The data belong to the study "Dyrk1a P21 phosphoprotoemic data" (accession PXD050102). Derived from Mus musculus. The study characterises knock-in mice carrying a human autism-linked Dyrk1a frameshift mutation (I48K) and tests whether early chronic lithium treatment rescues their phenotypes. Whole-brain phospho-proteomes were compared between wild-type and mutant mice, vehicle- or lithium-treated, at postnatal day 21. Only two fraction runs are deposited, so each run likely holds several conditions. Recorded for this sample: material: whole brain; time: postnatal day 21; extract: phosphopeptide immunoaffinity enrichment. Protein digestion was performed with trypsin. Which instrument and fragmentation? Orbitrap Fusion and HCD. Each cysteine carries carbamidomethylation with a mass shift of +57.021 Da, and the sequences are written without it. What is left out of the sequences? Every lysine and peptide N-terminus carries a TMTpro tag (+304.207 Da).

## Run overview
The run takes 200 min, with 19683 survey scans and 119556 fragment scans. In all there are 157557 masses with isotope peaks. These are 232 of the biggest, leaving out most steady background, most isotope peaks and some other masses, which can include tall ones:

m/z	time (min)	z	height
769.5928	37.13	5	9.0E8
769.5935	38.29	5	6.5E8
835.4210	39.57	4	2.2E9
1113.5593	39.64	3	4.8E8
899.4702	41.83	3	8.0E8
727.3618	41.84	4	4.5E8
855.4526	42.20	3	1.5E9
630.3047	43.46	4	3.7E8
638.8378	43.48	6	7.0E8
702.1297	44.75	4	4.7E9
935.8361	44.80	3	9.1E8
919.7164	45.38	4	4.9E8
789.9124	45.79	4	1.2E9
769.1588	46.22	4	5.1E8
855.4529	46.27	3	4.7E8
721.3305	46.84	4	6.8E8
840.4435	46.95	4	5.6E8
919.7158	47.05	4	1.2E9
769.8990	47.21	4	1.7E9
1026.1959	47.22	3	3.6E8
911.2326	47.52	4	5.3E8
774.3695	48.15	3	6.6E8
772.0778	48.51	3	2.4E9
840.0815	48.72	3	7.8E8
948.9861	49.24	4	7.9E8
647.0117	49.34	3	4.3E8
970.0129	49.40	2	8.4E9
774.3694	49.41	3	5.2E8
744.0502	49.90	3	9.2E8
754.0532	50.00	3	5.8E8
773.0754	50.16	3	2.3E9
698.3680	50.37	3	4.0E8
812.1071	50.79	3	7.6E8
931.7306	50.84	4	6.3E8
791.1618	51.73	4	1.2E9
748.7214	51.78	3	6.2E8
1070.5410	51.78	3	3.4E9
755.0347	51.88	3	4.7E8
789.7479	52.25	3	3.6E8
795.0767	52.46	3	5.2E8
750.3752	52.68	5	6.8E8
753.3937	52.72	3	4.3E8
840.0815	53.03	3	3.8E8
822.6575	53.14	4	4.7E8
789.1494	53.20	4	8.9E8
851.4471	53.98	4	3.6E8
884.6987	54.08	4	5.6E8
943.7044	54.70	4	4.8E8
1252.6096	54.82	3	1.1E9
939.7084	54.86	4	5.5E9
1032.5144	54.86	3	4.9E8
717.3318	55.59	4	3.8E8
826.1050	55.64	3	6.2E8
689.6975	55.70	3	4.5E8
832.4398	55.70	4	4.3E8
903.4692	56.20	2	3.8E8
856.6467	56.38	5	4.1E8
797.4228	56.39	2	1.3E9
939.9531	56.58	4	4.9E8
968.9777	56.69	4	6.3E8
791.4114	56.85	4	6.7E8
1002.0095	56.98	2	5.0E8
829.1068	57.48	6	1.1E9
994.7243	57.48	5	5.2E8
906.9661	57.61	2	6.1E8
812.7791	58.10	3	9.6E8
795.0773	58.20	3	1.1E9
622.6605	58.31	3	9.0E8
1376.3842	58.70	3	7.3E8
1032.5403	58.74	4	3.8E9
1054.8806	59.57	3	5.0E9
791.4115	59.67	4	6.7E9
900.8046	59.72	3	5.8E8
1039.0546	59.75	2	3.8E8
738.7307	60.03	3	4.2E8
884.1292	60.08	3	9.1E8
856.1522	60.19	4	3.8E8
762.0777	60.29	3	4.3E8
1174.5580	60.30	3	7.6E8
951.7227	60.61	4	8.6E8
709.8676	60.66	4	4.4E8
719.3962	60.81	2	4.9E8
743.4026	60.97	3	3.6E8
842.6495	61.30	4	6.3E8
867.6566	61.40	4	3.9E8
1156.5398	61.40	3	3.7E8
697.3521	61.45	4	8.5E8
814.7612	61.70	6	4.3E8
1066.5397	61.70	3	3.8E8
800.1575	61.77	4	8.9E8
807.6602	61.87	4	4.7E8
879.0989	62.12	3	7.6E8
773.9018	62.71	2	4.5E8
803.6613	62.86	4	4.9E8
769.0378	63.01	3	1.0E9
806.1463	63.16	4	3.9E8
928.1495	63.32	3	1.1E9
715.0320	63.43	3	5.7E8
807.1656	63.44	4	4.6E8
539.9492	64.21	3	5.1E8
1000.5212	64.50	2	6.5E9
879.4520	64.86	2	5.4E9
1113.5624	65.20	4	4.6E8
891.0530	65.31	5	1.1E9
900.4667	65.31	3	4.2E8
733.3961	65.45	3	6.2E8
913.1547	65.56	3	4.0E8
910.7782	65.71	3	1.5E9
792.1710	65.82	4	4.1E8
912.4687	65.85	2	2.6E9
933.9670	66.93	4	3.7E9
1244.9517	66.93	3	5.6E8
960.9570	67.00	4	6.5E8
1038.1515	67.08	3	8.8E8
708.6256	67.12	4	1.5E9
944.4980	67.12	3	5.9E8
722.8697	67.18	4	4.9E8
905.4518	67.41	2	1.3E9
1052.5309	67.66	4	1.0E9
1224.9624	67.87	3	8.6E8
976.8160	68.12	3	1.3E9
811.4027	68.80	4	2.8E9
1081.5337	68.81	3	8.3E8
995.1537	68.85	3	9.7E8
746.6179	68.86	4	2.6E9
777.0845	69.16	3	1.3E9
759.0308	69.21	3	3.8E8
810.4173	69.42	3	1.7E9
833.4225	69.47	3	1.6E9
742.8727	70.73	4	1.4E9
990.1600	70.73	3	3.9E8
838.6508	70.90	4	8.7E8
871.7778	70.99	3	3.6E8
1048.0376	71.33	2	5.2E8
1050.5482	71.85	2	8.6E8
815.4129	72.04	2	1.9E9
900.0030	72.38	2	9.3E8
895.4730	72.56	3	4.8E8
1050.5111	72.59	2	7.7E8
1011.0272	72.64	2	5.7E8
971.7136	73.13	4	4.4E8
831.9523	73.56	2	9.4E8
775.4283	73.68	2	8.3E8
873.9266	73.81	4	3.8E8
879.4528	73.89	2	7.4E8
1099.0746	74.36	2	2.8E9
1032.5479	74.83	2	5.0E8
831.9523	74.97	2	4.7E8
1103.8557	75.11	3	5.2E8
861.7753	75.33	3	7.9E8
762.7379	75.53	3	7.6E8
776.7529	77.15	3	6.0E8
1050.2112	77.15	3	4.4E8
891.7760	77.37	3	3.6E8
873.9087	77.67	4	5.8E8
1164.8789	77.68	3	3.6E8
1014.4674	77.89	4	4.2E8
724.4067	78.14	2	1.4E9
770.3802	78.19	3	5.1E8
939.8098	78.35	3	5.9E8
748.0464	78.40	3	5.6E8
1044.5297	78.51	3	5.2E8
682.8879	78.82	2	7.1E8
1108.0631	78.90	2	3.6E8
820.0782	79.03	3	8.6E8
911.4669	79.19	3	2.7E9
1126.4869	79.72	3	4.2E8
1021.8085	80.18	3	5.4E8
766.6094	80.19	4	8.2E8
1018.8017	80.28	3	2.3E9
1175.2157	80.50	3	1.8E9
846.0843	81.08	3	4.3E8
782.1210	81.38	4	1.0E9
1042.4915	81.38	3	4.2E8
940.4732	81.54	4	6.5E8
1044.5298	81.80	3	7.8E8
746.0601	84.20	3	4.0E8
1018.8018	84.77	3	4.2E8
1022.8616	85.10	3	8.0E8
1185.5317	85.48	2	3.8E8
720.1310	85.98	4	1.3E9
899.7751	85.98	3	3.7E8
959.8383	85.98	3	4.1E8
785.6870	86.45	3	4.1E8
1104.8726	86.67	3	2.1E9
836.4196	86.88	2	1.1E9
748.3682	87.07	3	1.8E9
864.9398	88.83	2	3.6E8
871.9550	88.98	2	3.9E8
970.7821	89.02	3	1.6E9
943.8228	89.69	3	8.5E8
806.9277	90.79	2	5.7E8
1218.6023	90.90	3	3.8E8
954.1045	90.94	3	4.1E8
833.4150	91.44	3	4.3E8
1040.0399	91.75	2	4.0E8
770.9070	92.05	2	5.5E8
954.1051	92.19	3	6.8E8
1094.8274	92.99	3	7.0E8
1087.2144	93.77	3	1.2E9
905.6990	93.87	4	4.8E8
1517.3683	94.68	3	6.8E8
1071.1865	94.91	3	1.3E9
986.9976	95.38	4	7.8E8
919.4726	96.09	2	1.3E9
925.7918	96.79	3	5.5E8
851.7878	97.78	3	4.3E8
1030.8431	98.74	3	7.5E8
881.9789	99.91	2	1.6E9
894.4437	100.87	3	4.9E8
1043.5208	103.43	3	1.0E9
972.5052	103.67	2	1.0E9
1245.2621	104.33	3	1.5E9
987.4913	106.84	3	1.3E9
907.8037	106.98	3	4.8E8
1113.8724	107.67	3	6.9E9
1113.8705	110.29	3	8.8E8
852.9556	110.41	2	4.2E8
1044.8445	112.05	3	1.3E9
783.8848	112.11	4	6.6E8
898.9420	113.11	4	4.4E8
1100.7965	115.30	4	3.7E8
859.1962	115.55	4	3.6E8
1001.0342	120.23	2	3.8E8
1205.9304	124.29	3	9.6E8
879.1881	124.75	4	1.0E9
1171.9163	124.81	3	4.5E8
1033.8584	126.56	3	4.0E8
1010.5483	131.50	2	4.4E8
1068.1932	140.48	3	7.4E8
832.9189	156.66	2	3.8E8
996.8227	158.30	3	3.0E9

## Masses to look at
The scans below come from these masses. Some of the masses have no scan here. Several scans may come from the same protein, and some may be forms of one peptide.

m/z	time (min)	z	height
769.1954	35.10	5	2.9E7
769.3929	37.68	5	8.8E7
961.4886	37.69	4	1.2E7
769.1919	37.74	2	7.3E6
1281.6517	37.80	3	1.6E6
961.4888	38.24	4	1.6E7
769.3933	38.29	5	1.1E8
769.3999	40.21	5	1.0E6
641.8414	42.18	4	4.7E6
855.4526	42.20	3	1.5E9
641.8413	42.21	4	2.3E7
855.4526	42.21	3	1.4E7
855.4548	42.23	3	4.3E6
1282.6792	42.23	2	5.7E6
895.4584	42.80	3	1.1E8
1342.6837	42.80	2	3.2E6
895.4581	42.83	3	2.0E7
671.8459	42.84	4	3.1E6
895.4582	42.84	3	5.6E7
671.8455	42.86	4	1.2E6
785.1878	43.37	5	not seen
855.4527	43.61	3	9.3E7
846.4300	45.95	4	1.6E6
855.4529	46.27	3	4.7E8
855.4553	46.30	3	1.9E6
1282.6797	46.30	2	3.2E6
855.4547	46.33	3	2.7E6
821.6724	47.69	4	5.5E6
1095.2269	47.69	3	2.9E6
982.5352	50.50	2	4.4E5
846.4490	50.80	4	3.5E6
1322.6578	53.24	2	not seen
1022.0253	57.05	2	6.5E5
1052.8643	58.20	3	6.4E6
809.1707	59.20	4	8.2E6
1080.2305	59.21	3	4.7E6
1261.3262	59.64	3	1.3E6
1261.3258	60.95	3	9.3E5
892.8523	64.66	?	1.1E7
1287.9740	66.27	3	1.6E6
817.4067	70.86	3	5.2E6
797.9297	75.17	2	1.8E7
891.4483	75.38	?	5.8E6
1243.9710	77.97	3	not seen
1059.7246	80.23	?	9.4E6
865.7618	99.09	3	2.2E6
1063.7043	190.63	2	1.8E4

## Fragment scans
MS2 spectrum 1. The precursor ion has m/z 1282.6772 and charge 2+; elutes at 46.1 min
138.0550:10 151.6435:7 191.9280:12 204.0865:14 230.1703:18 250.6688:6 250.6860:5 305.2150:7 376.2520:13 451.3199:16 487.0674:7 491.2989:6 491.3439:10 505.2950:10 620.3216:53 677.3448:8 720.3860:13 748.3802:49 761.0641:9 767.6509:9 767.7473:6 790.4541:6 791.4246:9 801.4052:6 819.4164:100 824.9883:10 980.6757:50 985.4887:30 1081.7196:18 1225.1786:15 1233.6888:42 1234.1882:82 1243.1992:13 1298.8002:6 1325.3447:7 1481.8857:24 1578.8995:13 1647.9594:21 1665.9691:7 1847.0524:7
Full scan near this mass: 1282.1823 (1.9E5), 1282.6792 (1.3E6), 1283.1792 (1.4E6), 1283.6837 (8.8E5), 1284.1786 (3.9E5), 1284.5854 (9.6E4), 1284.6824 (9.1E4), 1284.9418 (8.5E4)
Interpretation: AEDGAAPS[+79.9663]PSSETPKK (confident, 98%)
Fragment assignments: {"451.32": "y1", "980.68": "y3", "1081.72": "y4", "1481.89": "y8", "376.25": "b1", "505.30": "b2", "620.32": "b3", "677.34": "b4", "748.38": "b5", "819.42": "b6", "1647.96": "y10-H3PO4", "1847.05": "y13-H3PO4", "801.41": "b6-H2O", "985.49": "b8-H3PO4", "720.39": "a5", "791.42": "a6", "1233.69": "precursor-H3PO4^2", "305.22": "whole tag", "1234.19": "precursor-H3PO4^2+i"}

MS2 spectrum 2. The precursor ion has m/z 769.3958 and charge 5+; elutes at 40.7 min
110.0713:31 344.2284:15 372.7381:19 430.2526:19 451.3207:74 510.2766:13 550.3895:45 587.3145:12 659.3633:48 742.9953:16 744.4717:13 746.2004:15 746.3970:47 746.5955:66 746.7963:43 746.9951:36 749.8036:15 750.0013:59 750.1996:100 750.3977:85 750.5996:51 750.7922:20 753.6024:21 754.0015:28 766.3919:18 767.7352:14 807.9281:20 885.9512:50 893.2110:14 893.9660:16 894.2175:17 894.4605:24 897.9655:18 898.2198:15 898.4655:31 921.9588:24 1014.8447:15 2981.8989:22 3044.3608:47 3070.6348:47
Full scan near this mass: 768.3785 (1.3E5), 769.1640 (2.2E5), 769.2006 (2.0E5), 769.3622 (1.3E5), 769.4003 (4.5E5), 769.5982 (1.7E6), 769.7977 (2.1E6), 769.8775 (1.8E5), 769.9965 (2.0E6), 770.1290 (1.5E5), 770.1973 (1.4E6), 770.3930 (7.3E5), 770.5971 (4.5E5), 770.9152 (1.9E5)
Interpretation: GEATAERPGEAAVASS[+79.9663]PSKANGQEN[+0.9840]GHVK (likely, 70%); alternatively GEATAERPGEAAVASS[+79.9663]PSKAN[+0.9840]GQENGHVK (unlikely, 10%); alternatively GEATAERPGEAAVASS[+79.9663]PSKANGQENGHVK selected as M+1 (unlikely, 5%)
Fragment assignments (best match): {"451.32": "y1", "550.39": "y2", "344.23": "y3^2", "744.47": "y4", "372.74": "y4^2", "430.25": "y5^2", "510.28": "b7^2", "587.31": "b9^2", "807.93": "b14^2", "885.95": "b16-H3PO4^2", "749.80": "precursor-H3PO4^5", "110.07": "immonium H", "750.00": "precursor-H3PO4^5+i", "750.20": "precursor-H3PO4^5+2i", "750.40": "precursor-H3PO4^5+3i"}

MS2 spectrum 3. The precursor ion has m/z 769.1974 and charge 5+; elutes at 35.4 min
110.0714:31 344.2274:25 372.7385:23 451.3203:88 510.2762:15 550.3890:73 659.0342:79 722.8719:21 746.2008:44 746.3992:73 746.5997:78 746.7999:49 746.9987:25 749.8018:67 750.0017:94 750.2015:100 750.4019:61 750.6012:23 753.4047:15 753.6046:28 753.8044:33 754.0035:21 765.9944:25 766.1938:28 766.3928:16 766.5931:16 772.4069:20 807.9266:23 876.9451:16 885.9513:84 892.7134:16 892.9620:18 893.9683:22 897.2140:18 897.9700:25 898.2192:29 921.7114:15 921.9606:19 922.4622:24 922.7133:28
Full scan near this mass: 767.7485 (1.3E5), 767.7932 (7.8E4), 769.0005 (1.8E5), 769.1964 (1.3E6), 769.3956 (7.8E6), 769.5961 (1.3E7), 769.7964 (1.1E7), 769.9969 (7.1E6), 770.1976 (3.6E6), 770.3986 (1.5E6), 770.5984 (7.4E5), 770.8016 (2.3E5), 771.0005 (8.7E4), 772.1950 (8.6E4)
Interpretation: GEATAERPGEAAVASS[+79.9663]PSKANGQENGHVK (likely, 80%); alternatively GEATAERPGEAAVAS[+79.9663]SPSKANGQENGHVK (unlikely, 5%)
Fragment assignments (best match): {"451.32": "y1", "550.39": "y2", "344.23": "y3^2", "372.74": "y4^2", "510.28": "b7^2", "722.87": "b12^2", "772.41": "b13^2", "807.93": "b14^2", "885.95": "b16-H3PO4^2", "110.07": "immonium H"}

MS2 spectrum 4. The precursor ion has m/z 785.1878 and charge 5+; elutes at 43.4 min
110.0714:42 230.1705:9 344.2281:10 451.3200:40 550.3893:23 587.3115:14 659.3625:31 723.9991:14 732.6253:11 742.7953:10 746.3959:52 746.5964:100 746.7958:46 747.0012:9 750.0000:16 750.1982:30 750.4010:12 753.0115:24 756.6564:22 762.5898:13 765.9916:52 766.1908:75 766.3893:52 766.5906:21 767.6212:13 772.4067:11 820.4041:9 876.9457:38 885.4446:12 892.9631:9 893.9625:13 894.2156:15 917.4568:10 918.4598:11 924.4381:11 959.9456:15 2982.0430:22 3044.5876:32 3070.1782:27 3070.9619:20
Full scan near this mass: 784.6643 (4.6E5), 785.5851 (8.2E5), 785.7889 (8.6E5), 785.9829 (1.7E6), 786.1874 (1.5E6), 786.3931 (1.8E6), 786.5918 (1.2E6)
Interpretation: GEATAERPGEAAVAS[+79.9663]S[+79.9663]PSKANGQENGHVK (unlikely, 30%); alternatively GEATAERPGEAAVASS[+79.9663]PS[+79.9663]KANGQENGHVK (unlikely, 25%); alternatively GEATAERPGEAAVAS[+79.9663]SPS[+79.9663]KANGQENGHVK (unlikely, 5%); alternatively something unlisted (possible, 40%)
Fragment assignments (best match): {"451.32": "y1", "550.39": "y2", "344.23": "y3^2", "587.31": "b9^2", "772.41": "b13^2", "110.07": "immonium H"}

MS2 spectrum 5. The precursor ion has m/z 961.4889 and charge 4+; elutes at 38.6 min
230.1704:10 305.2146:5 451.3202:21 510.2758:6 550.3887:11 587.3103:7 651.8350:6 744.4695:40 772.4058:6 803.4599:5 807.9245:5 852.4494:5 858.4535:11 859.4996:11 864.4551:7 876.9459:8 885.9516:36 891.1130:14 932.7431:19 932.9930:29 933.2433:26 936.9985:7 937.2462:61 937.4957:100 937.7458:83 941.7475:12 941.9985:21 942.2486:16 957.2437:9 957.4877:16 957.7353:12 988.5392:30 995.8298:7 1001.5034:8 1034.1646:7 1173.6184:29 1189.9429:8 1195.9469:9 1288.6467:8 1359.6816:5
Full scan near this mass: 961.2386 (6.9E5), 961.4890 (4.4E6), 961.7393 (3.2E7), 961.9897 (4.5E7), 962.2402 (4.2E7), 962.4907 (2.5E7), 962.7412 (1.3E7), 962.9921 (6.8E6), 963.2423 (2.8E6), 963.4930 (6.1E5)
Interpretation: GEATAERPGEAAVASSPS[+79.9663]KANGQEN[+0.9840]GHVK (probable, 90%)
Fragment assignments: {"451.32": "y1", "550.39": "y2", "744.47": "y4", "859.50": "y5", "988.54": "y6", "510.28": "b7^2", "1173.62": "b9", "587.31": "b9^2", "651.84": "b10^2", "772.41": "b13^2", "807.92": "b14^2", "885.95": "b16-H2O^2", "937.00": "precursor-H3PO4^4", "957.24": "precursor-NH3^4", "305.21": "whole tag", "957.49": "precursor-NH3^4+i", "957.74": "precursor-NH3^4+2i"}

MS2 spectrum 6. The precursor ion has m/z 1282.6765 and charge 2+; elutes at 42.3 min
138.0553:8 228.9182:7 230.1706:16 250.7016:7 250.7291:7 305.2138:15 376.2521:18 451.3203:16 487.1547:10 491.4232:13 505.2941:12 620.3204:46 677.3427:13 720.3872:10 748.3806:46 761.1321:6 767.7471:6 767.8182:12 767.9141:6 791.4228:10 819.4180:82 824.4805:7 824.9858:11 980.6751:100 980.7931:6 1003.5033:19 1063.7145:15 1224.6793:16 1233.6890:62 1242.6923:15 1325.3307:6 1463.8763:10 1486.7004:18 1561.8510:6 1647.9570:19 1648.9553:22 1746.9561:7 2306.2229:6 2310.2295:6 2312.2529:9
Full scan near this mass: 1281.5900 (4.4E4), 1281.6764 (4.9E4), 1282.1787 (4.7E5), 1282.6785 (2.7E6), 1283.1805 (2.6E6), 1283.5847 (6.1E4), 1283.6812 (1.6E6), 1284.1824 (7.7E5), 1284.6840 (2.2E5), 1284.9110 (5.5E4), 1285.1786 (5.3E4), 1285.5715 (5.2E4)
The same precursor as scan 1, but 4 min earlier. A modification may sit on another residue here, which would move the fragments between the two sites. Shared peaks include that scan's b1, b2, b3, b4, b5, b6, y1 and y3.
Interpretation: AEDGAAPSPSSET[+79.9663]PKK (probable, 95%)
Fragment assignments: {"451.32": "y1", "980.68": "y3", "1561.85": "y8", "376.25": "b1", "505.29": "b2", "620.32": "b3", "677.34": "b4", "748.38": "b5", "819.42": "b6", "1003.50": "b8", "1063.71": "y4-H3PO4", "1463.88": "y8-H3PO4", "1647.96": "y10-H3PO4", "824.48": "y10-H3PO4^2", "1486.70": "b13-H3PO4", "720.39": "a5", "791.42": "a6", "1233.69": "precursor-H3PO4^2", "305.21": "whole tag", "824.99": "y10-H3PO4^2+i", "1648.96": "y10-H3PO4+i"}

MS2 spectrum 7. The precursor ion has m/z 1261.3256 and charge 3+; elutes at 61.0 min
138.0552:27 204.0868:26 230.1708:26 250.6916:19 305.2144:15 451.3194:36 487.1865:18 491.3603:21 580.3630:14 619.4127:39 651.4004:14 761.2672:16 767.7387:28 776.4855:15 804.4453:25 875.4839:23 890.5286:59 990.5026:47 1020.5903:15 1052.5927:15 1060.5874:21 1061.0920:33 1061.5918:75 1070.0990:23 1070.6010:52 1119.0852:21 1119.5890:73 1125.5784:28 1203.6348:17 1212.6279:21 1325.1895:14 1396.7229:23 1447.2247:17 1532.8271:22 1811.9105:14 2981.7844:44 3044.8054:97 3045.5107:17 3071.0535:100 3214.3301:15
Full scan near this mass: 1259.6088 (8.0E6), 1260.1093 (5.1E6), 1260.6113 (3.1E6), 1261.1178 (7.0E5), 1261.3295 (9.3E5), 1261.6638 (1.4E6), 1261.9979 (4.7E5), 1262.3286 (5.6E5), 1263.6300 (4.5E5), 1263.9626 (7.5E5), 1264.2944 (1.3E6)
Interpretation: EELQAN[+0.9840]GSAPAADKEEPASGSAATPAAAEK (probable, 90%)
Fragment assignments: {"451.32": "y1", "580.36": "y2", "651.40": "y3", "890.53": "y6", "1532.83": "y14", "1396.72": "y24^2", "804.45": "b4", "875.48": "b5", "990.50": "b6", "1125.58": "b16^2", "305.21": "whole tag"}

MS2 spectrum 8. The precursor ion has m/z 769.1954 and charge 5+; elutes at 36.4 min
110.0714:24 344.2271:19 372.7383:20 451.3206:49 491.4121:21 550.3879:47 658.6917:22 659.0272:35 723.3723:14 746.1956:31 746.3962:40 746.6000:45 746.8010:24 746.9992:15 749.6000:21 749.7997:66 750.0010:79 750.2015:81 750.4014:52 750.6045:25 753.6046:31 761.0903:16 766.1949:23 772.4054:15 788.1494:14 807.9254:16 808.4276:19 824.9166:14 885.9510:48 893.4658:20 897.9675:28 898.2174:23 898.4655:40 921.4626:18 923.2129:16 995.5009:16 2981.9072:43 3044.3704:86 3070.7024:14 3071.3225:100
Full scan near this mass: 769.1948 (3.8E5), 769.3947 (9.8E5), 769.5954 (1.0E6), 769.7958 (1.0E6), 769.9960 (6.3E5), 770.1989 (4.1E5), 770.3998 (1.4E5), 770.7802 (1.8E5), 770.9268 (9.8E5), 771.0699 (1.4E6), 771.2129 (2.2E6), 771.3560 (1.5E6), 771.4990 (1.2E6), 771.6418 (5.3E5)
Against scan 5, the neutral mass is about 0.99 Da lighter. Shared peaks include that scan's b13^2, b14^2, y1 and y2.
Interpretation: GEATAERPGEAAVASS[+79.9663]PSKANGQENGHVK (likely, 80%); alternatively GEATAERPGEAAVAS[+79.9663]SPSKANGQENGHVK (unlikely, 5%)
Fragment assignments (best match): {"451.32": "y1", "550.39": "y2", "344.23": "y3^2", "372.74": "y4^2", "772.41": "b13^2", "807.93": "b14^2", "995.50": "b24^3", "885.95": "b16-H3PO4^2", "749.60": "precursor-H3PO4^5", "110.07": "immonium H", "749.80": "precursor-H3PO4^5+i", "750.00": "precursor-H3PO4^5+2i", "750.20": "precursor-H3PO4^5+3i", "808.43": "b14^2+i"}

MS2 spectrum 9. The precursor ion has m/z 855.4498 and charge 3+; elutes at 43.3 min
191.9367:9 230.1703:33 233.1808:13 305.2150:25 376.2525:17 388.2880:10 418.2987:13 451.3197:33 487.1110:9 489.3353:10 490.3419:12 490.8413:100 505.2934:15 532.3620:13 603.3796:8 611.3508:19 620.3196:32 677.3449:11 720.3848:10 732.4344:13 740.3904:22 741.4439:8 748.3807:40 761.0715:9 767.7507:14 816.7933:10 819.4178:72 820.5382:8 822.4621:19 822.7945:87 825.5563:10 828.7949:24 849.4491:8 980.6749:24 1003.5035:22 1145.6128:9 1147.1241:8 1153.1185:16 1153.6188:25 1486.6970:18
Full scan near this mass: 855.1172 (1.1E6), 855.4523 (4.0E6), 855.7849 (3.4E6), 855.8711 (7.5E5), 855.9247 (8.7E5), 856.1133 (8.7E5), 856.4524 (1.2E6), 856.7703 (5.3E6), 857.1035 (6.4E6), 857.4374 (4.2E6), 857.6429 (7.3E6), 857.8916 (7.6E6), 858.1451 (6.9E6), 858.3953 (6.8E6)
Same neutral mass as scan 6, in a different charge state. Recurring here: that scan's b2, b3, b4, b5, b6, b8, y1 and y3.
Interpretation: AEDGAAPSPSSET[+79.9663]PKK (probable, 90%)
Fragment assignments: {"451.32": "y1", "980.67": "y3", "490.84": "y3^2", "376.25": "b1", "505.29": "b2", "620.32": "b3", "677.34": "b4", "748.38": "b5", "819.42": "b6", "1003.50": "b8", "532.36": "y4-H3PO4^2", "732.43": "y8-H3PO4^2", "1486.70": "b13-H3PO4", "720.38": "a5", "822.79": "precursor-H3PO4^3", "849.45": "precursor-H2O^3", "305.22": "whole tag"}

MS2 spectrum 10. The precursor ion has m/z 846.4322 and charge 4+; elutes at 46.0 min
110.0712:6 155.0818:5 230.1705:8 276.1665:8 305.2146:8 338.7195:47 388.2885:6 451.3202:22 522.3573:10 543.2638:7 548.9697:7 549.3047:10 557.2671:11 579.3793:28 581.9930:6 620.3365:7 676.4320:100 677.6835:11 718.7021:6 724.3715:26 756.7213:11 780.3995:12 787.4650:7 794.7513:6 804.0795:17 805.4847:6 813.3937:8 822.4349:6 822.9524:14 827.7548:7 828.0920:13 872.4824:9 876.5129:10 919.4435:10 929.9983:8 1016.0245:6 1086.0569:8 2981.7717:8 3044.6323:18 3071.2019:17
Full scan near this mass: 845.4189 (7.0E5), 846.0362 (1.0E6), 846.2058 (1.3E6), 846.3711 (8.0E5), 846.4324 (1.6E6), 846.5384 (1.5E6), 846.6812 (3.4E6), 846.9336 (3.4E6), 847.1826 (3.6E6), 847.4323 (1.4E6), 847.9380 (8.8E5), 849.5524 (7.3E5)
Interpretation: ANGQEN[+0.9840]GHVKVNGDAS[+79.9663]PAAAEPGAK (possible, 60%); alternatively AN[+0.9840]GQENGHVKVNGDAS[+79.9663]PAAAEPGAK (unlikely, 30%)
Fragment assignments (best match): {"451.32": "y1", "522.36": "y2", "579.38": "y3", "676.43": "y4", "338.72": "y4^2", "876.51": "y6", "919.44": "b6", "557.27": "b8^2", "822.95": "b10^2", "548.97": "b10^3", "872.48": "b11^2", "581.99": "b11^3", "787.47": "y5-H2O", "155.08": "int(PG)", "110.07": "immonium H", "305.21": "whole tag", "549.30": "b10^3+i"}

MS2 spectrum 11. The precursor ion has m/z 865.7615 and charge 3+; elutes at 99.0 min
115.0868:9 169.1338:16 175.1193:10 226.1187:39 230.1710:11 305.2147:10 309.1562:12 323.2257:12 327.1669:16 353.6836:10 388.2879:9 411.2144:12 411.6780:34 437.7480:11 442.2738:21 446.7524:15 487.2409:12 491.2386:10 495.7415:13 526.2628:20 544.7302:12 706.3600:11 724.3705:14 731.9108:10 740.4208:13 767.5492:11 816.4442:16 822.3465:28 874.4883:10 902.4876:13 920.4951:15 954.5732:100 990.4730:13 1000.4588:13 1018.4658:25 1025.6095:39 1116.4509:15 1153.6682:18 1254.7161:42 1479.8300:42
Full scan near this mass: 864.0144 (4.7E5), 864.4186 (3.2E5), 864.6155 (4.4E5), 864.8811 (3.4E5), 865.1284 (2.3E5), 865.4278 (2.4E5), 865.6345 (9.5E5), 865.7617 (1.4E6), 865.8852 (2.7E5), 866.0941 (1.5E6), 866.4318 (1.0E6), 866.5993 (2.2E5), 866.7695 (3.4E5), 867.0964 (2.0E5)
Interpretation: HS[+79.9663]SGS[+79.9663]PVPQTQAPQSLLLGAR (possible, 45%); alternatively HSS[+79.9663]GS[+79.9663]PVPQTQAPQSLLLGAR (possible, 40%); alternatively HS[+79.9663]S[+79.9663]GSPVPQTQAPQSLLLGAR (unlikely, 5%)
Fragment assignments (best match): {"175.12": "y1", "954.57": "y9", "1025.61": "y10", "1153.67": "y11", "1254.72": "y12", "1479.83": "y14", "740.42": "y14^2", "442.27": "b1", "1116.45": "b7", "731.91": "y14-NH3^2", "822.35": "b5-H3PO4", "411.68": "b5-H3PO4^2", "1018.47": "b7-H3PO4", "226.12": "int(PQ)", "309.16": "int(PQT-H2O)", "327.17": "int(PQT)", "526.26": "int(PQTQA)", "305.21": "whole tag"}

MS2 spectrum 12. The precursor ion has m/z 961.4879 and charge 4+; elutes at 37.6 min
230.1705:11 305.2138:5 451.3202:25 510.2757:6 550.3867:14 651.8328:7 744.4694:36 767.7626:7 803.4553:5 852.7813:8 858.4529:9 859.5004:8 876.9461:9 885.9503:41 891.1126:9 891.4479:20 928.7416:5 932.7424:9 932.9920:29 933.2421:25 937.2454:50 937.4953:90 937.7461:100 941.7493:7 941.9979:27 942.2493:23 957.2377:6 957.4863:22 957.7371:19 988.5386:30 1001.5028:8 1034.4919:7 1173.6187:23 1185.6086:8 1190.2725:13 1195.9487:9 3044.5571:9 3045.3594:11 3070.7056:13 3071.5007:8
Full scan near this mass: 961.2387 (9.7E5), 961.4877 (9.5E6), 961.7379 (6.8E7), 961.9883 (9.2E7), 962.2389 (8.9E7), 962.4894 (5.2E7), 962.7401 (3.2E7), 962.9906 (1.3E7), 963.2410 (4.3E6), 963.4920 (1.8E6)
Same precursor as scan 5. Recurring here: that scan's b7^2, b9, b10^2, y1, y2, y4, y5 and y6.
Interpretation: GEATAERPGEAAVASSPS[+79.9663]KANGQEN[+0.9840]GHVK (probable, 90%)
Fragment assignments: {"451.32": "y1", "550.39": "y2", "744.47": "y4", "859.50": "y5", "988.54": "y6", "510.28": "b7^2", "1173.62": "b9", "651.83": "b10^2", "885.95": "b16-H2O^2", "957.24": "precursor-NH3^4", "305.21": "whole tag", "957.49": "precursor-NH3^4+i", "957.74": "precursor-NH3^4+2i"}

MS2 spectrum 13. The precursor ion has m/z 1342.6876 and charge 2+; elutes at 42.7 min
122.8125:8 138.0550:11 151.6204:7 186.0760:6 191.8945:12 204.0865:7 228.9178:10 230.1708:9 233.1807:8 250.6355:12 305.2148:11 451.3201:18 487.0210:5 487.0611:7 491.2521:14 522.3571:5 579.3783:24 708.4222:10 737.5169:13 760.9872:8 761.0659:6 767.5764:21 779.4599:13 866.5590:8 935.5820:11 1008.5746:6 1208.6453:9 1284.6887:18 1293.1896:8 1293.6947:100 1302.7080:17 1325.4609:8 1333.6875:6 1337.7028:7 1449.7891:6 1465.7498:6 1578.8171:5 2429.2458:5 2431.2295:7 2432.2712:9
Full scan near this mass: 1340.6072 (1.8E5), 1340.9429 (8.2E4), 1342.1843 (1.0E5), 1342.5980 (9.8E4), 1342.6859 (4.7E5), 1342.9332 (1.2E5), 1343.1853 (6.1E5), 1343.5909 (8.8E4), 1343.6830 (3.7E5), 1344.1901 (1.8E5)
Interpretation: KES[+79.9663]GEGAEAEGATAEGAK (confident, 99%)
Fragment assignments: {"451.32": "y1", "522.36": "y2", "579.38": "y3", "708.42": "y4", "779.46": "y5", "1008.57": "y8", "1208.65": "y10", "1465.75": "y13", "737.52": "b1", "866.56": "b2", "935.58": "b3-H3PO4", "1449.79": "b9-H3PO4", "1578.82": "b10-H3PO4", "1293.69": "precursor-H3PO4^2", "1333.69": "precursor-H2O^2", "305.21": "whole tag"}

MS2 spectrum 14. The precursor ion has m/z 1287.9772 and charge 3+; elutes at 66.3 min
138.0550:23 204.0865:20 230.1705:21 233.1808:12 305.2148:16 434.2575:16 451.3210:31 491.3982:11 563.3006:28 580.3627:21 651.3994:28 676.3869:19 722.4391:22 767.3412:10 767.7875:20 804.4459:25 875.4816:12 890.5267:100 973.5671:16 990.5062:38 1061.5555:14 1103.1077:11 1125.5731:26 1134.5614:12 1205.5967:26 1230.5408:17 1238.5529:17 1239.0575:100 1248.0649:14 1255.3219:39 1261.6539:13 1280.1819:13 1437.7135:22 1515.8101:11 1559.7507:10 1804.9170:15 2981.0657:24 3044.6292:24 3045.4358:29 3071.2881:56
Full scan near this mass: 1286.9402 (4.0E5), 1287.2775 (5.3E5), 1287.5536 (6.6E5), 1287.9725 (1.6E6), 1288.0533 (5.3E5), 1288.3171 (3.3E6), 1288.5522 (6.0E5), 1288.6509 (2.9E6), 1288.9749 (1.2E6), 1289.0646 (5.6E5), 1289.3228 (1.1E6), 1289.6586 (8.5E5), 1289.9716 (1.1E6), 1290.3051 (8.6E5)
Relative to scan 7, this peptide measures about 79.95 Da heavier. Shared peaks include scan 7's b4, b5, b6, b16^2, y1, y2, y3 and y6.
Interpretation: EELQAN[+0.9840]GSAPAADKEEPASGSAAT[+79.9663]PAAAEK (probable, 90%)
Fragment assignments: {"451.32": "y1", "580.36": "y2", "651.40": "y3", "722.44": "y4", "890.53": "y6", "434.26": "b1", "563.30": "b2", "676.39": "b3", "804.45": "b4", "875.48": "b5", "990.51": "b6", "1134.56": "b8", "1205.60": "b9", "1559.75": "b13", "1125.57": "b16^2", "973.57": "y7-H3PO4", "1103.11": "y17-H3PO4^2", "1280.18": "y21-H3PO4^2", "1437.71": "b24-H3PO4^2", "1255.32": "precursor-H3PO4^3", "305.21": "whole tag"}

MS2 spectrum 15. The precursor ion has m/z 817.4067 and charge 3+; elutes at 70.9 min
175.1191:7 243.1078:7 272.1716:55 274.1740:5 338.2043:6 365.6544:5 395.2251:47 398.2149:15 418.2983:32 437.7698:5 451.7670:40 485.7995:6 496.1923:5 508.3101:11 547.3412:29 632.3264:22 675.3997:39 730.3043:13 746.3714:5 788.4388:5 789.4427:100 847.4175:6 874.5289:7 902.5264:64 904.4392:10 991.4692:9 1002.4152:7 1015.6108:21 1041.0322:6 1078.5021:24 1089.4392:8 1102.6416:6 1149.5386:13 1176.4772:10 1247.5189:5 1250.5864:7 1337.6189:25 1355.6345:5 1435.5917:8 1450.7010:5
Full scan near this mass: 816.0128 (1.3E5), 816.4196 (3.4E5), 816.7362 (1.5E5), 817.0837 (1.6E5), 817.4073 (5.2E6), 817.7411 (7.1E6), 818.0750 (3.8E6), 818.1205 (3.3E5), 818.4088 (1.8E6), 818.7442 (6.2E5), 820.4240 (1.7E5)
Interpretation: IEQNLISTASSGTNPHGS[+79.9663]PR (confident, 99%)
Fragment assignments: {"175.12": "y1", "272.17": "y2", "496.19": "y4", "730.30": "y6", "365.65": "y6^2", "1002.42": "y9", "1089.44": "y10", "1176.48": "y11", "1247.52": "y12", "1435.59": "y14", "418.30": "b1", "547.34": "b2", "675.40": "b3", "789.44": "b4", "902.53": "b5", "1015.61": "b6", "1102.64": "b7", "398.21": "y4-H3PO4", "632.33": "y6-H3PO4", "746.37": "y7-H3PO4", "847.42": "y8-H3PO4", "904.44": "y9-H3PO4", "991.47": "y10-H3PO4", "1078.50": "y11-H3PO4", "1149.54": "y12-H3PO4", "1250.59": "y13-H3PO4", "1337.62": "y14-H3PO4", "1450.70": "y15-H3PO4", "1041.03": "b18-H3PO4^2", "874.53": "a5", "243.11": "int(QN)"}

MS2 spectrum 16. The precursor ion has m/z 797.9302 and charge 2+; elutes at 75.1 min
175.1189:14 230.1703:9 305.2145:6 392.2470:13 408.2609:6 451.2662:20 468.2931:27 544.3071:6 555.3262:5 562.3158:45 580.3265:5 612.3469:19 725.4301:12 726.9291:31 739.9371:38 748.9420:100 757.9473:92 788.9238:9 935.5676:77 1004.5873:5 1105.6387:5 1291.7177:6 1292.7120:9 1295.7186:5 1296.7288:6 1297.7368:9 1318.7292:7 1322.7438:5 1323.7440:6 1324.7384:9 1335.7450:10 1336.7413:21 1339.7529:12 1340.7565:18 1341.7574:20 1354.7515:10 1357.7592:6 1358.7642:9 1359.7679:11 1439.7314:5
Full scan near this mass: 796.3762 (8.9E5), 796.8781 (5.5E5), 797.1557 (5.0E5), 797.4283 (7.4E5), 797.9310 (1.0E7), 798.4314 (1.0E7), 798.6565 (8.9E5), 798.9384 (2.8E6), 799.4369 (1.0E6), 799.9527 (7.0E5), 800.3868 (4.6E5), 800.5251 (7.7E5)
Interpretation: STS[+79.9663]PIIGSPPVR (probable, 95%)
Fragment assignments: {"175.12": "y1", "468.29": "y4", "555.33": "y5", "612.35": "y6", "725.43": "y7", "935.57": "y9", "392.25": "b1", "451.27": "y4-NH3", "1004.59": "y10-H3PO4", "1105.64": "y11-H3PO4", "562.32": "b3-H3PO4", "748.94": "precursor-H3PO4^2", "788.92": "precursor-H2O^2", "305.21": "whole tag"}

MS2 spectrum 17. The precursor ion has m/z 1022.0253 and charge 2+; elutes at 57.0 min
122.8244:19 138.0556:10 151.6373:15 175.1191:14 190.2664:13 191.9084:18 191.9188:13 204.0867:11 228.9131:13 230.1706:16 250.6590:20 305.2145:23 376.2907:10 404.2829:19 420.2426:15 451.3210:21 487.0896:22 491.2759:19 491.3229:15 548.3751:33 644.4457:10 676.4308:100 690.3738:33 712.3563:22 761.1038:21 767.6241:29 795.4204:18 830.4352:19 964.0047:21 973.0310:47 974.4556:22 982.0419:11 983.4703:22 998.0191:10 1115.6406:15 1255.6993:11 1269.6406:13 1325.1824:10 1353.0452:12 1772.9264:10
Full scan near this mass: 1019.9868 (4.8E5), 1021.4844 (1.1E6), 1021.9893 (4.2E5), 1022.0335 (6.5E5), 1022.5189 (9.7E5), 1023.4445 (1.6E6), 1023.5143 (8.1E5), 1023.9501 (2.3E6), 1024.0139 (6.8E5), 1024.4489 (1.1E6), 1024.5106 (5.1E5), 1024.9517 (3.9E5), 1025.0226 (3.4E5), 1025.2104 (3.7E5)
Interpretation: VNGDAS[+79.9663]PAAAEPGAK (probable, 90%)
Fragment assignments: {"451.32": "y1", "676.43": "y4", "1115.64": "y9", "404.28": "b1", "690.37": "b4", "1255.70": "y11-H3PO4", "830.44": "b6-H3PO4", "1269.64": "b11-H3PO4", "376.29": "a1", "973.03": "precursor-H3PO4^2", "305.21": "whole tag"}

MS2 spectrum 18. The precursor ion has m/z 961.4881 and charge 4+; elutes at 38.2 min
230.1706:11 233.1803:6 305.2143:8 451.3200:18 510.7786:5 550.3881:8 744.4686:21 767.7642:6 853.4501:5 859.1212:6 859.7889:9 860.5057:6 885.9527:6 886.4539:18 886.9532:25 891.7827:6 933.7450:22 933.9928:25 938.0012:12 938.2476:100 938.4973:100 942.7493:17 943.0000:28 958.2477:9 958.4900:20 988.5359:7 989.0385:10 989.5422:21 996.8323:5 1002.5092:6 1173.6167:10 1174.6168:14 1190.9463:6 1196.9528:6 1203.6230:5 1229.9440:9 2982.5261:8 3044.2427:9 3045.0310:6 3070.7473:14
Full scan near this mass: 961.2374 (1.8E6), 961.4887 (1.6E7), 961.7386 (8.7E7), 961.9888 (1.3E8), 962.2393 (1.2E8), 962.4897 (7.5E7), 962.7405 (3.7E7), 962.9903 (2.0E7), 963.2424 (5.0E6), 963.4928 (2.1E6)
The same precursor as scan 12. A modification may sit on another residue here, which would move the fragments between the two sites. The peaks in common include that scan's b9, y1, y2, y4 and y6.
Interpretation: GEATAERPGEAAVAS[+79.9663]SPSKANGQEN[+0.9840]GHVK (possible, 60%); alternatively something unlisted (possible, 40%)
Fragment assignments: {"451.32": "y1", "550.39": "y2", "744.47": "y4", "988.54": "y6", "1173.62": "b9", "1002.51": "b7-NH3", "885.95": "b16-H3PO4^2", "305.21": "whole tag"}

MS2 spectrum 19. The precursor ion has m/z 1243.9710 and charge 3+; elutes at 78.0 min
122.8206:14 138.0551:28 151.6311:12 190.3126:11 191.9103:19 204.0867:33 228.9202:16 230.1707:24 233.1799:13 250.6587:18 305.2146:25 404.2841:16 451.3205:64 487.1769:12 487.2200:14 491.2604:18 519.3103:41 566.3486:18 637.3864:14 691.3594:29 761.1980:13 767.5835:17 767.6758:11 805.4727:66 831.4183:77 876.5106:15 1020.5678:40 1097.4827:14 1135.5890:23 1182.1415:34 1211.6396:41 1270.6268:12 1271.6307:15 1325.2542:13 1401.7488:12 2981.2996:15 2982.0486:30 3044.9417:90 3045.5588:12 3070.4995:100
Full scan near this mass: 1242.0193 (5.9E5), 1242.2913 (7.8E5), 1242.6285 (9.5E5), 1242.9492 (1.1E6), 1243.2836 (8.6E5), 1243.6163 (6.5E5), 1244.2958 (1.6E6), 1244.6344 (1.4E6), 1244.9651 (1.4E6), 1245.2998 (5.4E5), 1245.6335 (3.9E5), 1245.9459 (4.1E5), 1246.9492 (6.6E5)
Interpretation: VN[+0.9840]GDAS[+79.9663]PAAAEPGAKEELQANGSAPAADK (probable, 90%)
Fragment assignments: {"451.32": "y1", "566.35": "y2", "637.39": "y3", "805.47": "y5", "876.51": "y6", "1020.57": "y8", "404.28": "b1", "519.31": "b2", "691.36": "b4", "1097.48": "b8", "831.42": "b6-H3PO4", "1270.63": "b11-H3PO4", "305.21": "whole tag", "1271.63": "b11-H3PO4+i"}

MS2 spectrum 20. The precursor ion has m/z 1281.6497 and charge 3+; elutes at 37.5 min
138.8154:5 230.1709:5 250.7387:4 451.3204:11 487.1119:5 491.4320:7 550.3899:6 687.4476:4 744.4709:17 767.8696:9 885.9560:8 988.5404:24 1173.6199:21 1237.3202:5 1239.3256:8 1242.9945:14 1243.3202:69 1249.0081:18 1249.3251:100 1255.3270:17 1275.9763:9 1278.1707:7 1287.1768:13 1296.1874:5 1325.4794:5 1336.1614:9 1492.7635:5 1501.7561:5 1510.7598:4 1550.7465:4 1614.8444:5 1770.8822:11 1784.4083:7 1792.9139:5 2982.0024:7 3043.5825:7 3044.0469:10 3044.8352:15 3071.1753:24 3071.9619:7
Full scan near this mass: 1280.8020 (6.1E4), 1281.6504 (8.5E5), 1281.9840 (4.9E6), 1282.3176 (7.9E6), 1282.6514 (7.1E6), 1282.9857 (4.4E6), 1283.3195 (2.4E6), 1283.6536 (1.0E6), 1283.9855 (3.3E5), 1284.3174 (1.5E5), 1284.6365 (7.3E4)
Same neutral mass as scan 5, at another charge. A modification may sit on another residue here, which would move the fragments between the two sites. Recurring here: scan 5's b9, y1, y2, y4 and y6.
Interpretation: GEATAERPGEAAVASS[+79.9663]PSKANGQEN[+0.9840]GHVK (possible, 60%); alternatively GEATAERPGEAAVASS[+79.9663]PSKAN[+0.9840]GQENGHVK (unlikely, 25%)
Fragment assignments (best match): {"451.32": "y1", "550.39": "y2", "687.45": "y3", "744.47": "y4", "988.54": "y6", "1173.62": "b9", "1614.84": "b14", "885.96": "b16-H3PO4^2", "1249.01": "precursor-H3PO4^3", "1275.98": "precursor-NH3^3"}

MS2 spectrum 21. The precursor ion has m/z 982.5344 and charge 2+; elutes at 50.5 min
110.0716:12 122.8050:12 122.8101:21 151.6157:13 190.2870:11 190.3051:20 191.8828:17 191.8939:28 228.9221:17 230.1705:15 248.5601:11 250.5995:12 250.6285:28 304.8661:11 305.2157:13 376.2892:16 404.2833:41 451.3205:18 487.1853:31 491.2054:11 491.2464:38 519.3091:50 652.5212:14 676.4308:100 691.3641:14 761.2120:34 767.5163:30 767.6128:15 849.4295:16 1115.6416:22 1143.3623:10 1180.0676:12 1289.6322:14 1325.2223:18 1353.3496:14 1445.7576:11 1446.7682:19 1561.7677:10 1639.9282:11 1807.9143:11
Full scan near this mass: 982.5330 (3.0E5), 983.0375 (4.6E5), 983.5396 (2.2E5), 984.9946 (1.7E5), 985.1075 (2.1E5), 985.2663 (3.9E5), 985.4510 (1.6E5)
Against scan 17, the neutral mass is about 78.98 Da lighter. Shared peaks include scan 17's b1, y1, y4 and y9.
Interpretation: VN[+0.9840]GDASPAAAEPGAK (likely, 80%); alternatively something unlisted (unlikely, 20%)
Fragment assignments: {"451.32": "y1", "676.43": "y4", "1115.64": "y9", "1445.76": "y13", "404.28": "b1", "519.31": "b2", "691.36": "b4", "849.43": "b6", "376.29": "a1", "305.22": "whole tag", "1446.77": "y13+i"}

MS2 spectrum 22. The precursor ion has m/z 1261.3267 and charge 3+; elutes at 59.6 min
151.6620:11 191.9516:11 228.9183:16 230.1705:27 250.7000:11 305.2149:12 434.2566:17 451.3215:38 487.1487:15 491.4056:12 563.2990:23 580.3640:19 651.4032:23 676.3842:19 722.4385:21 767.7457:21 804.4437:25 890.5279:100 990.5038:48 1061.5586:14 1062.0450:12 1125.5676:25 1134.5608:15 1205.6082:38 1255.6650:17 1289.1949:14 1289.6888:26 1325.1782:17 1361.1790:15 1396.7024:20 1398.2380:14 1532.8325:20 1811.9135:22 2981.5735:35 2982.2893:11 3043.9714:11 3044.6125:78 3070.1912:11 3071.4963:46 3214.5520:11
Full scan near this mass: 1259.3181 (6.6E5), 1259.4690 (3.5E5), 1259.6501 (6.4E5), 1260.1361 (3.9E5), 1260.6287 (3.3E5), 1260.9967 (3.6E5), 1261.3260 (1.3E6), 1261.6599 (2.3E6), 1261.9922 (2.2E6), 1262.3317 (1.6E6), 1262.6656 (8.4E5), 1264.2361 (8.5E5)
Same precursor as scan 7. Recurring here: that scan's b4, b6, b16^2, y1, y2, y3, y6 and y14.
Interpretation: EELQAN[+0.9840]GSAPAADKEEPASGSAATPAAAEK (probable, 90%)
Fragment assignments: {"451.32": "y1", "580.36": "y2", "651.40": "y3", "722.44": "y4", "890.53": "y6", "1532.83": "y14", "1289.19": "y21^2", "434.26": "b1", "563.30": "b2", "676.38": "b3", "804.44": "b4", "990.50": "b6", "1134.56": "b8", "1205.61": "b9", "1125.57": "b16^2", "1325.18": "b21^2", "1255.67": "precursor-NH3^3", "305.21": "whole tag", "1289.69": "y21^2+i"}

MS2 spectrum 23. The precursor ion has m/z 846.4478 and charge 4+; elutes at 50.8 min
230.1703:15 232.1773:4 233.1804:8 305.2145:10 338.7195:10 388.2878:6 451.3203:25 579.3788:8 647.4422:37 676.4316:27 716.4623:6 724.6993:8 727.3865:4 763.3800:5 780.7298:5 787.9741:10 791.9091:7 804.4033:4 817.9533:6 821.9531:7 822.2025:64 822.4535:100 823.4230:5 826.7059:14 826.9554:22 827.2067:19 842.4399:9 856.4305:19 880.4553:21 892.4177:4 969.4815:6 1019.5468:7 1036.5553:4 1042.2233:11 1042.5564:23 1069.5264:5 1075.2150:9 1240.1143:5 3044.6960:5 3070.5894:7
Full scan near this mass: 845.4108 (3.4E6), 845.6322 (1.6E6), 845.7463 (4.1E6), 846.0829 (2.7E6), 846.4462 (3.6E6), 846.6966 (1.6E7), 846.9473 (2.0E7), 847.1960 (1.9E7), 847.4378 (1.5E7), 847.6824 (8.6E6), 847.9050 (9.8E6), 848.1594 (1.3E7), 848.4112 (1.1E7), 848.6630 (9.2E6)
Interpretation: ANGQENGHVKVNGDAS[+79.9663]PAAAEPGAK selected as M+1 (possible, 40%); alternatively ANGQENGHVKVN[+0.9840]GDAS[+79.9663]PAAAEPGAK (unlikely, 15%); alternatively something unlisted (possible, 45%)
Fragment assignments (best match): {"451.32": "y1", "579.38": "y3", "676.43": "y4", "338.72": "y4^2", "822.45": "b10^2", "305.21": "whole tag"}

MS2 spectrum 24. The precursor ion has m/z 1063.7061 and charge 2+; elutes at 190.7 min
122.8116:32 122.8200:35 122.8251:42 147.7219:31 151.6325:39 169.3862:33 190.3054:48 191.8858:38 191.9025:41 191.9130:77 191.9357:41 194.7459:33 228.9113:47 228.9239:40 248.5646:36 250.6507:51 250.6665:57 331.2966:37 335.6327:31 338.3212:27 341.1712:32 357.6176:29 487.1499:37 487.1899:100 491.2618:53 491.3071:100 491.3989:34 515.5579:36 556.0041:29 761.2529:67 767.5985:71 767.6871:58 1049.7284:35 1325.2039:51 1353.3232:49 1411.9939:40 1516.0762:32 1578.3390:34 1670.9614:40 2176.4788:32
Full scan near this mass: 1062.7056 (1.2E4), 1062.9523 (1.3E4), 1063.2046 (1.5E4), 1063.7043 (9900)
Interpretation: not identified

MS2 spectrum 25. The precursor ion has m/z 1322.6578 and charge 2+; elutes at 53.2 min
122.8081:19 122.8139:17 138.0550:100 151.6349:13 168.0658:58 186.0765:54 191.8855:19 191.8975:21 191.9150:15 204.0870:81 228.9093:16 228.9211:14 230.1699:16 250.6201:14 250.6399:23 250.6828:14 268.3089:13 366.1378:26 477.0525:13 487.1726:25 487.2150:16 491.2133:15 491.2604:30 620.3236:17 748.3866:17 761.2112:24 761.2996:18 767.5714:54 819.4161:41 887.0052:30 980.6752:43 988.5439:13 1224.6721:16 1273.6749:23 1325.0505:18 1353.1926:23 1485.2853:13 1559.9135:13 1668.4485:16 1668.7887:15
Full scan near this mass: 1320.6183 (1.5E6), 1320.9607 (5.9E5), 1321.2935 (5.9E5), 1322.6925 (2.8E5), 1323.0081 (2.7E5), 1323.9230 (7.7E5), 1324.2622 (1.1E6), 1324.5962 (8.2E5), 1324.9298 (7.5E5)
Interpretation: AEDGAAPS[+79.9663]PSSET[+79.9663]PKK (possible, 40%); alternatively AEDGAAPS[+79.9663]PSS[+79.9663]ETPKK (unlikely, 15%); alternatively AEDGAAPSPSS[+79.9663]ET[+79.9663]PKK (unlikely, 10%); alternatively AEDGAAPSPS[+79.9663]SET[+79.9663]PKK (unlikely, 10%); alternatively something unlisted (unlikely, 25%)
Fragment assignments (best match): {"980.68": "y3", "620.32": "b3", "748.39": "b5", "819.42": "b6", "1273.67": "precursor-H3PO4^2"}

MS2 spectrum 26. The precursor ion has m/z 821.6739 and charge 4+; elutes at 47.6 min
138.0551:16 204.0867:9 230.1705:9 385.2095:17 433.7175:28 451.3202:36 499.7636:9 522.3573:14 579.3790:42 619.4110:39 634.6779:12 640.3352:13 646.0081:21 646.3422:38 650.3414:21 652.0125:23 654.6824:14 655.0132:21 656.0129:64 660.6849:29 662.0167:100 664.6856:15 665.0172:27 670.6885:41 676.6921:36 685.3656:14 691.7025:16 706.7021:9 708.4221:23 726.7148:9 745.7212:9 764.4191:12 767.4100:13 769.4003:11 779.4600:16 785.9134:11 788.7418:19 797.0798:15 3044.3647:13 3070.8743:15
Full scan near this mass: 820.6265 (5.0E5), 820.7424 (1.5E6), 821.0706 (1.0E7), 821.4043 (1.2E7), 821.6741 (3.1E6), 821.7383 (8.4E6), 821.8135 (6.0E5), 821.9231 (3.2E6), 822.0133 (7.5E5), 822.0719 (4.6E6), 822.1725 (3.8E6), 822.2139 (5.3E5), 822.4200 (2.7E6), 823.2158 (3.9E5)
Against scan 13, the neutral mass is about 599.31 Da heavier. Shared peaks include scan 13's y1, y2, y3, y4 and y5.
Interpretation: S[+79.9663]KKES[+79.9663]GEGAEAEGATAEGAK (possible, 60%); alternatively SKKES[+79.9663]GEGAEAEGAT[+79.9663]AEGAK (unlikely, 15%); alternatively S[+79.9663]KKESGEGAEAEGAT[+79.9663]AEGAK (unlikely, 15%)
Fragment assignments (best match): {"451.32": "y1", "522.36": "y2", "579.38": "y3", "708.42": "y4", "779.46": "y5"}

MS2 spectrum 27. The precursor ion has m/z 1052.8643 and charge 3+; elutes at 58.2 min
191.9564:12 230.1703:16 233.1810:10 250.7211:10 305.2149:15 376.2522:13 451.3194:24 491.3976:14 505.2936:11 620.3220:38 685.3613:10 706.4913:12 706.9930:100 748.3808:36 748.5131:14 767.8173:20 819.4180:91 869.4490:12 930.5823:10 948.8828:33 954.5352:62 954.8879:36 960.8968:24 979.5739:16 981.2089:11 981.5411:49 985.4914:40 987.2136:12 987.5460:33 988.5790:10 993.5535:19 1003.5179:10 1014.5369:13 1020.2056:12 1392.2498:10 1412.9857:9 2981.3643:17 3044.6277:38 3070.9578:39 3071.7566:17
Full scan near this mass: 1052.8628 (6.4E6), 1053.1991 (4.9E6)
Relative to scan 1, this peptide measures about 592.23 Da heavier. Recurring here: that scan's b1, b2, b3, b5, b6 and y1.
Interpretation: AEDGAAPS[+79.9663]PS[+79.9663]SET[+79.9663]PKKK (possible, 55%); alternatively AEDGAAPS[+79.9663]PSS[+79.9663]ET[+79.9663]PKKK (possible, 40%)
Fragment assignments (best match): {"451.32": "y1", "1412.99": "y4", "706.99": "y4^2", "376.25": "b1", "505.29": "b2", "620.32": "b3", "748.38": "b5", "819.42": "b6", "748.51": "y5-H3PO4^2", "988.58": "y9-H3PO4^2", "985.49": "b8-H3PO4", "1020.21": "precursor-H3PO4^3", "305.21": "whole tag"}

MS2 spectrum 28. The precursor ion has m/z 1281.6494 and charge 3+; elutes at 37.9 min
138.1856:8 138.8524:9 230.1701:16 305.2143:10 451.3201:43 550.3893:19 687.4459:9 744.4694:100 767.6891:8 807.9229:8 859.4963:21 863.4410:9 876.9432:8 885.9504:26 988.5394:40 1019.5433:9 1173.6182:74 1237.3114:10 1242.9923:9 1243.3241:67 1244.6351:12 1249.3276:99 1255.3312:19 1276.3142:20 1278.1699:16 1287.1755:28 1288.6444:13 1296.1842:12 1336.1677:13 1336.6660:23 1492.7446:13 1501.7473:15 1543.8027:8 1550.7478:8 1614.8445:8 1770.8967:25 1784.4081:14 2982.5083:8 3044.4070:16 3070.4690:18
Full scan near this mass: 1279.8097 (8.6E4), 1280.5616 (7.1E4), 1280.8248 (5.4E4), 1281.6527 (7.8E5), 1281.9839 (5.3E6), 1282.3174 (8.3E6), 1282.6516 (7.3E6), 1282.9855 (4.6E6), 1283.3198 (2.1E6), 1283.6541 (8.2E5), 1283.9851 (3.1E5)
Same neutral mass as scan 5, at another charge. A modification may sit on another residue here, which would move the fragments between the two sites. Shared peaks include scan 5's b9, b14^2, y1, y2, y4, y5 and y6.
Interpretation: GEATAERPGEAAVASS[+79.9663]PSKANGQEN[+0.9840]GHVK (probable, 90%)
Fragment assignments: {"451.32": "y1", "550.39": "y2", "687.45": "y3", "744.47": "y4", "859.50": "y5", "988.54": "y6", "863.44": "b6", "1019.54": "b7", "1173.62": "b9", "1543.80": "b13", "1614.84": "b14", "807.92": "b14^2", "1492.74": "b24^2", "1770.90": "b16-H3PO4", "885.95": "b16-H3PO4^2", "305.21": "whole tag"}

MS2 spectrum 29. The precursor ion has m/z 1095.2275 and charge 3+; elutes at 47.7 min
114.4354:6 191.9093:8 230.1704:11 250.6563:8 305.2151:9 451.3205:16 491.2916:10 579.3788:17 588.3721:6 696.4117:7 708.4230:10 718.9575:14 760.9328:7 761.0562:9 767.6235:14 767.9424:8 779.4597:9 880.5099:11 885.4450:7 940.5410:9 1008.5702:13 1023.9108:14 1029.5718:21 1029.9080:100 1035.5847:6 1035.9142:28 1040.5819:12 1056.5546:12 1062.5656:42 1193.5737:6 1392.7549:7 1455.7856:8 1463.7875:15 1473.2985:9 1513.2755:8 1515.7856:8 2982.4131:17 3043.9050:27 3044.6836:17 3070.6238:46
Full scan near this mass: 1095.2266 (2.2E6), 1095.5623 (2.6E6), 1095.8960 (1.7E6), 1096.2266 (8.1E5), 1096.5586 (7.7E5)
Compared with scan 13, the neutral mass is about 599.30 Da heavier. Recurring here: that scan's y1, y3, y4, y5 and y8.
Interpretation: S[+79.9663]KKES[+79.9663]GEGAEAEGATAEGAK (probable, 90%)
Fragment assignments: {"451.32": "y1", "579.38": "y3", "708.42": "y4", "779.46": "y5", "880.51": "y6", "1008.57": "y8", "767.94": "b5-H3PO4^2", "1193.57": "b14-H2O^2", "1062.57": "precursor-H3PO4^3", "305.22": "whole tag"}

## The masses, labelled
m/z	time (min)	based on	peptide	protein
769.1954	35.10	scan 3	GEATAERPGEAAVASS[+79.9663]PSKANGQENGHVK (site uncertain)	Marcks
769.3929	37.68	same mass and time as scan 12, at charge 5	GEATAERPGEAAVASSPS[+79.9663]KANGQEN[+0.9840]GHVK	Marcks
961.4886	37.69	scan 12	GEATAERPGEAAVASSPS[+79.9663]KANGQEN[+0.9840]GHVK	Marcks
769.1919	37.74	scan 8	GEATAERPGEAAVASS[+79.9663]PSKANGQENGHVK (site uncertain)	Marcks
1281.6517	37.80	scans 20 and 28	GEATAERPGEAAVASS[+79.9663]PSKANGQEN[+0.9840]GHVK	Marcks
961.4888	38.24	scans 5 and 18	GEATAERPGEAAVASSPS[+79.9663]KANGQEN[+0.9840]GHVK	Marcks
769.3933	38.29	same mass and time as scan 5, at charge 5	GEATAERPGEAAVASSPS[+79.9663]KANGQEN[+0.9840]GHVK	Marcks
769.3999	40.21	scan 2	GEATAERPGEAAVASS[+79.9663]PSKANGQEN[+0.9840]GHVK (uncertain)	Marcks
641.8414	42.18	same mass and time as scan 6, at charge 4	AEDGAAPSPSSET[+79.9663]PKK	Marcks
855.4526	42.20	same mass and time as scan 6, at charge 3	AEDGAAPSPSSET[+79.9663]PKK	Marcks
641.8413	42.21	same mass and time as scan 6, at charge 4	AEDGAAPSPSSET[+79.9663]PKK	Marcks
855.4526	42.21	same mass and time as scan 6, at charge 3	AEDGAAPSPSSET[+79.9663]PKK	Marcks
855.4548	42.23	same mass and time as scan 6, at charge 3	AEDGAAPSPSSET[+79.9663]PKK	Marcks
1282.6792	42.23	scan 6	AEDGAAPSPSSET[+79.9663]PKK	Marcks
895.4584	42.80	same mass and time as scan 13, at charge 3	KES[+79.9663]GEGAEAEGATAEGAK	Marcks
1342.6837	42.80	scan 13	KES[+79.9663]GEGAEAEGATAEGAK	Marcks
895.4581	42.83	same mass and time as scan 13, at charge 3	KES[+79.9663]GEGAEAEGATAEGAK	Marcks
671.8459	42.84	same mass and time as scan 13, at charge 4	KES[+79.9663]GEGAEAEGATAEGAK	Marcks
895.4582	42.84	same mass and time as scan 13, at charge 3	KES[+79.9663]GEGAEAEGATAEGAK	Marcks
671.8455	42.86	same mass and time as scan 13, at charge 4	KES[+79.9663]GEGAEAEGATAEGAK	Marcks
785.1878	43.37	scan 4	GEATAERPGEAAVAS[+79.9663]S[+79.9663]PSKANGQENGHVK (only a guess)	Marcks, if the peptide is right
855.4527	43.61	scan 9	AEDGAAPSPSSET[+79.9663]PKK	Marcks
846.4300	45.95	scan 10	ANGQEN[+0.9840]GHVKVNGDAS[+79.9663]PAAAEPGAK (uncertain)	Marcks
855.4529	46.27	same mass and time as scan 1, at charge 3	AEDGAAPS[+79.9663]PSSETPKK	Marcks
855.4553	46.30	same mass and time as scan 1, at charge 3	AEDGAAPS[+79.9663]PSSETPKK	Marcks
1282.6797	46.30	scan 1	AEDGAAPS[+79.9663]PSSETPKK	Marcks
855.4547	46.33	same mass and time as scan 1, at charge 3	AEDGAAPS[+79.9663]PSSETPKK	Marcks
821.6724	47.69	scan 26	S[+79.9663]KKES[+79.9663]GEGAEAEGATAEGAK (site uncertain)	Marcks
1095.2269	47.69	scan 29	S[+79.9663]KKES[+79.9663]GEGAEAEGATAEGAK	Marcks
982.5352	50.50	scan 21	VN[+0.9840]GDASPAAAEPGAK (uncertain)	Marcks, if the peptide is right
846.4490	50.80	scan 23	ANGQENGHVKVNGDAS[+79.9663]PAAAEPGAK selected as M+1 (only a guess)	Marcks, if the peptide is right
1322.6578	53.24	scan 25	AEDGAAPS[+79.9663]PSSET[+79.9663]PKK (only a guess)	Marcks, if the peptide is right
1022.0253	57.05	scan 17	VNGDAS[+79.9663]PAAAEPGAK	Marcks
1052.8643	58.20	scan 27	AEDGAAPS[+79.9663]PS[+79.9663]SET[+79.9663]PKKK (site uncertain)	Marcks
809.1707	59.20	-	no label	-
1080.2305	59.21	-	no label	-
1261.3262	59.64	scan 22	EELQAN[+0.9840]GSAPAADKEEPASGSAATPAAAEK	Marcks
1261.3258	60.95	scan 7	EELQAN[+0.9840]GSAPAADKEEPASGSAATPAAAEK	Marcks
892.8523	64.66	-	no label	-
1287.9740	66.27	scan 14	EELQAN[+0.9840]GSAPAADKEEPASGSAAT[+79.9663]PAAAEK	Marcks
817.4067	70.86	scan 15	IEQNLISTASSGTNPHGS[+79.9663]PR	Ulk2
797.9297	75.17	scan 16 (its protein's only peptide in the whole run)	STS[+79.9663]PIIGSPPVR	Patl1 (rests on one peptide)
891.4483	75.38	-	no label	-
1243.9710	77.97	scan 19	VN[+0.9840]GDAS[+79.9663]PAAAEPGAKEELQANGSAPAADK	Marcks
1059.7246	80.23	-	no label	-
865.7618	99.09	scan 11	HS[+79.9663]SGS[+79.9663]PVPQTQAPQSLLLGAR (site uncertain)	Ulk2
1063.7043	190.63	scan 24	no label	-

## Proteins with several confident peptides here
- Scans 1, 2, 3, 5, 6, 7, 8, 9, 10, 12, 13, 14, 17, 19, 20, 22, 26, 27, 28 and 29: 9 peptides of Myristoylated alanine-rich C-kinase substrate (Marcks, P26645). These scans cover residues 12-85, 131-147 and 167-186 of its 309 residues. Scans 4, 18, 21, 23 and 25 may belong here too.
- Scans 11 and 15: 2 peptides of Serine/threonine-protein kinase ULK2 (Ulk2, Q9QY01). These scans cover residues 413-432 and 505-525 of its 1037 residues.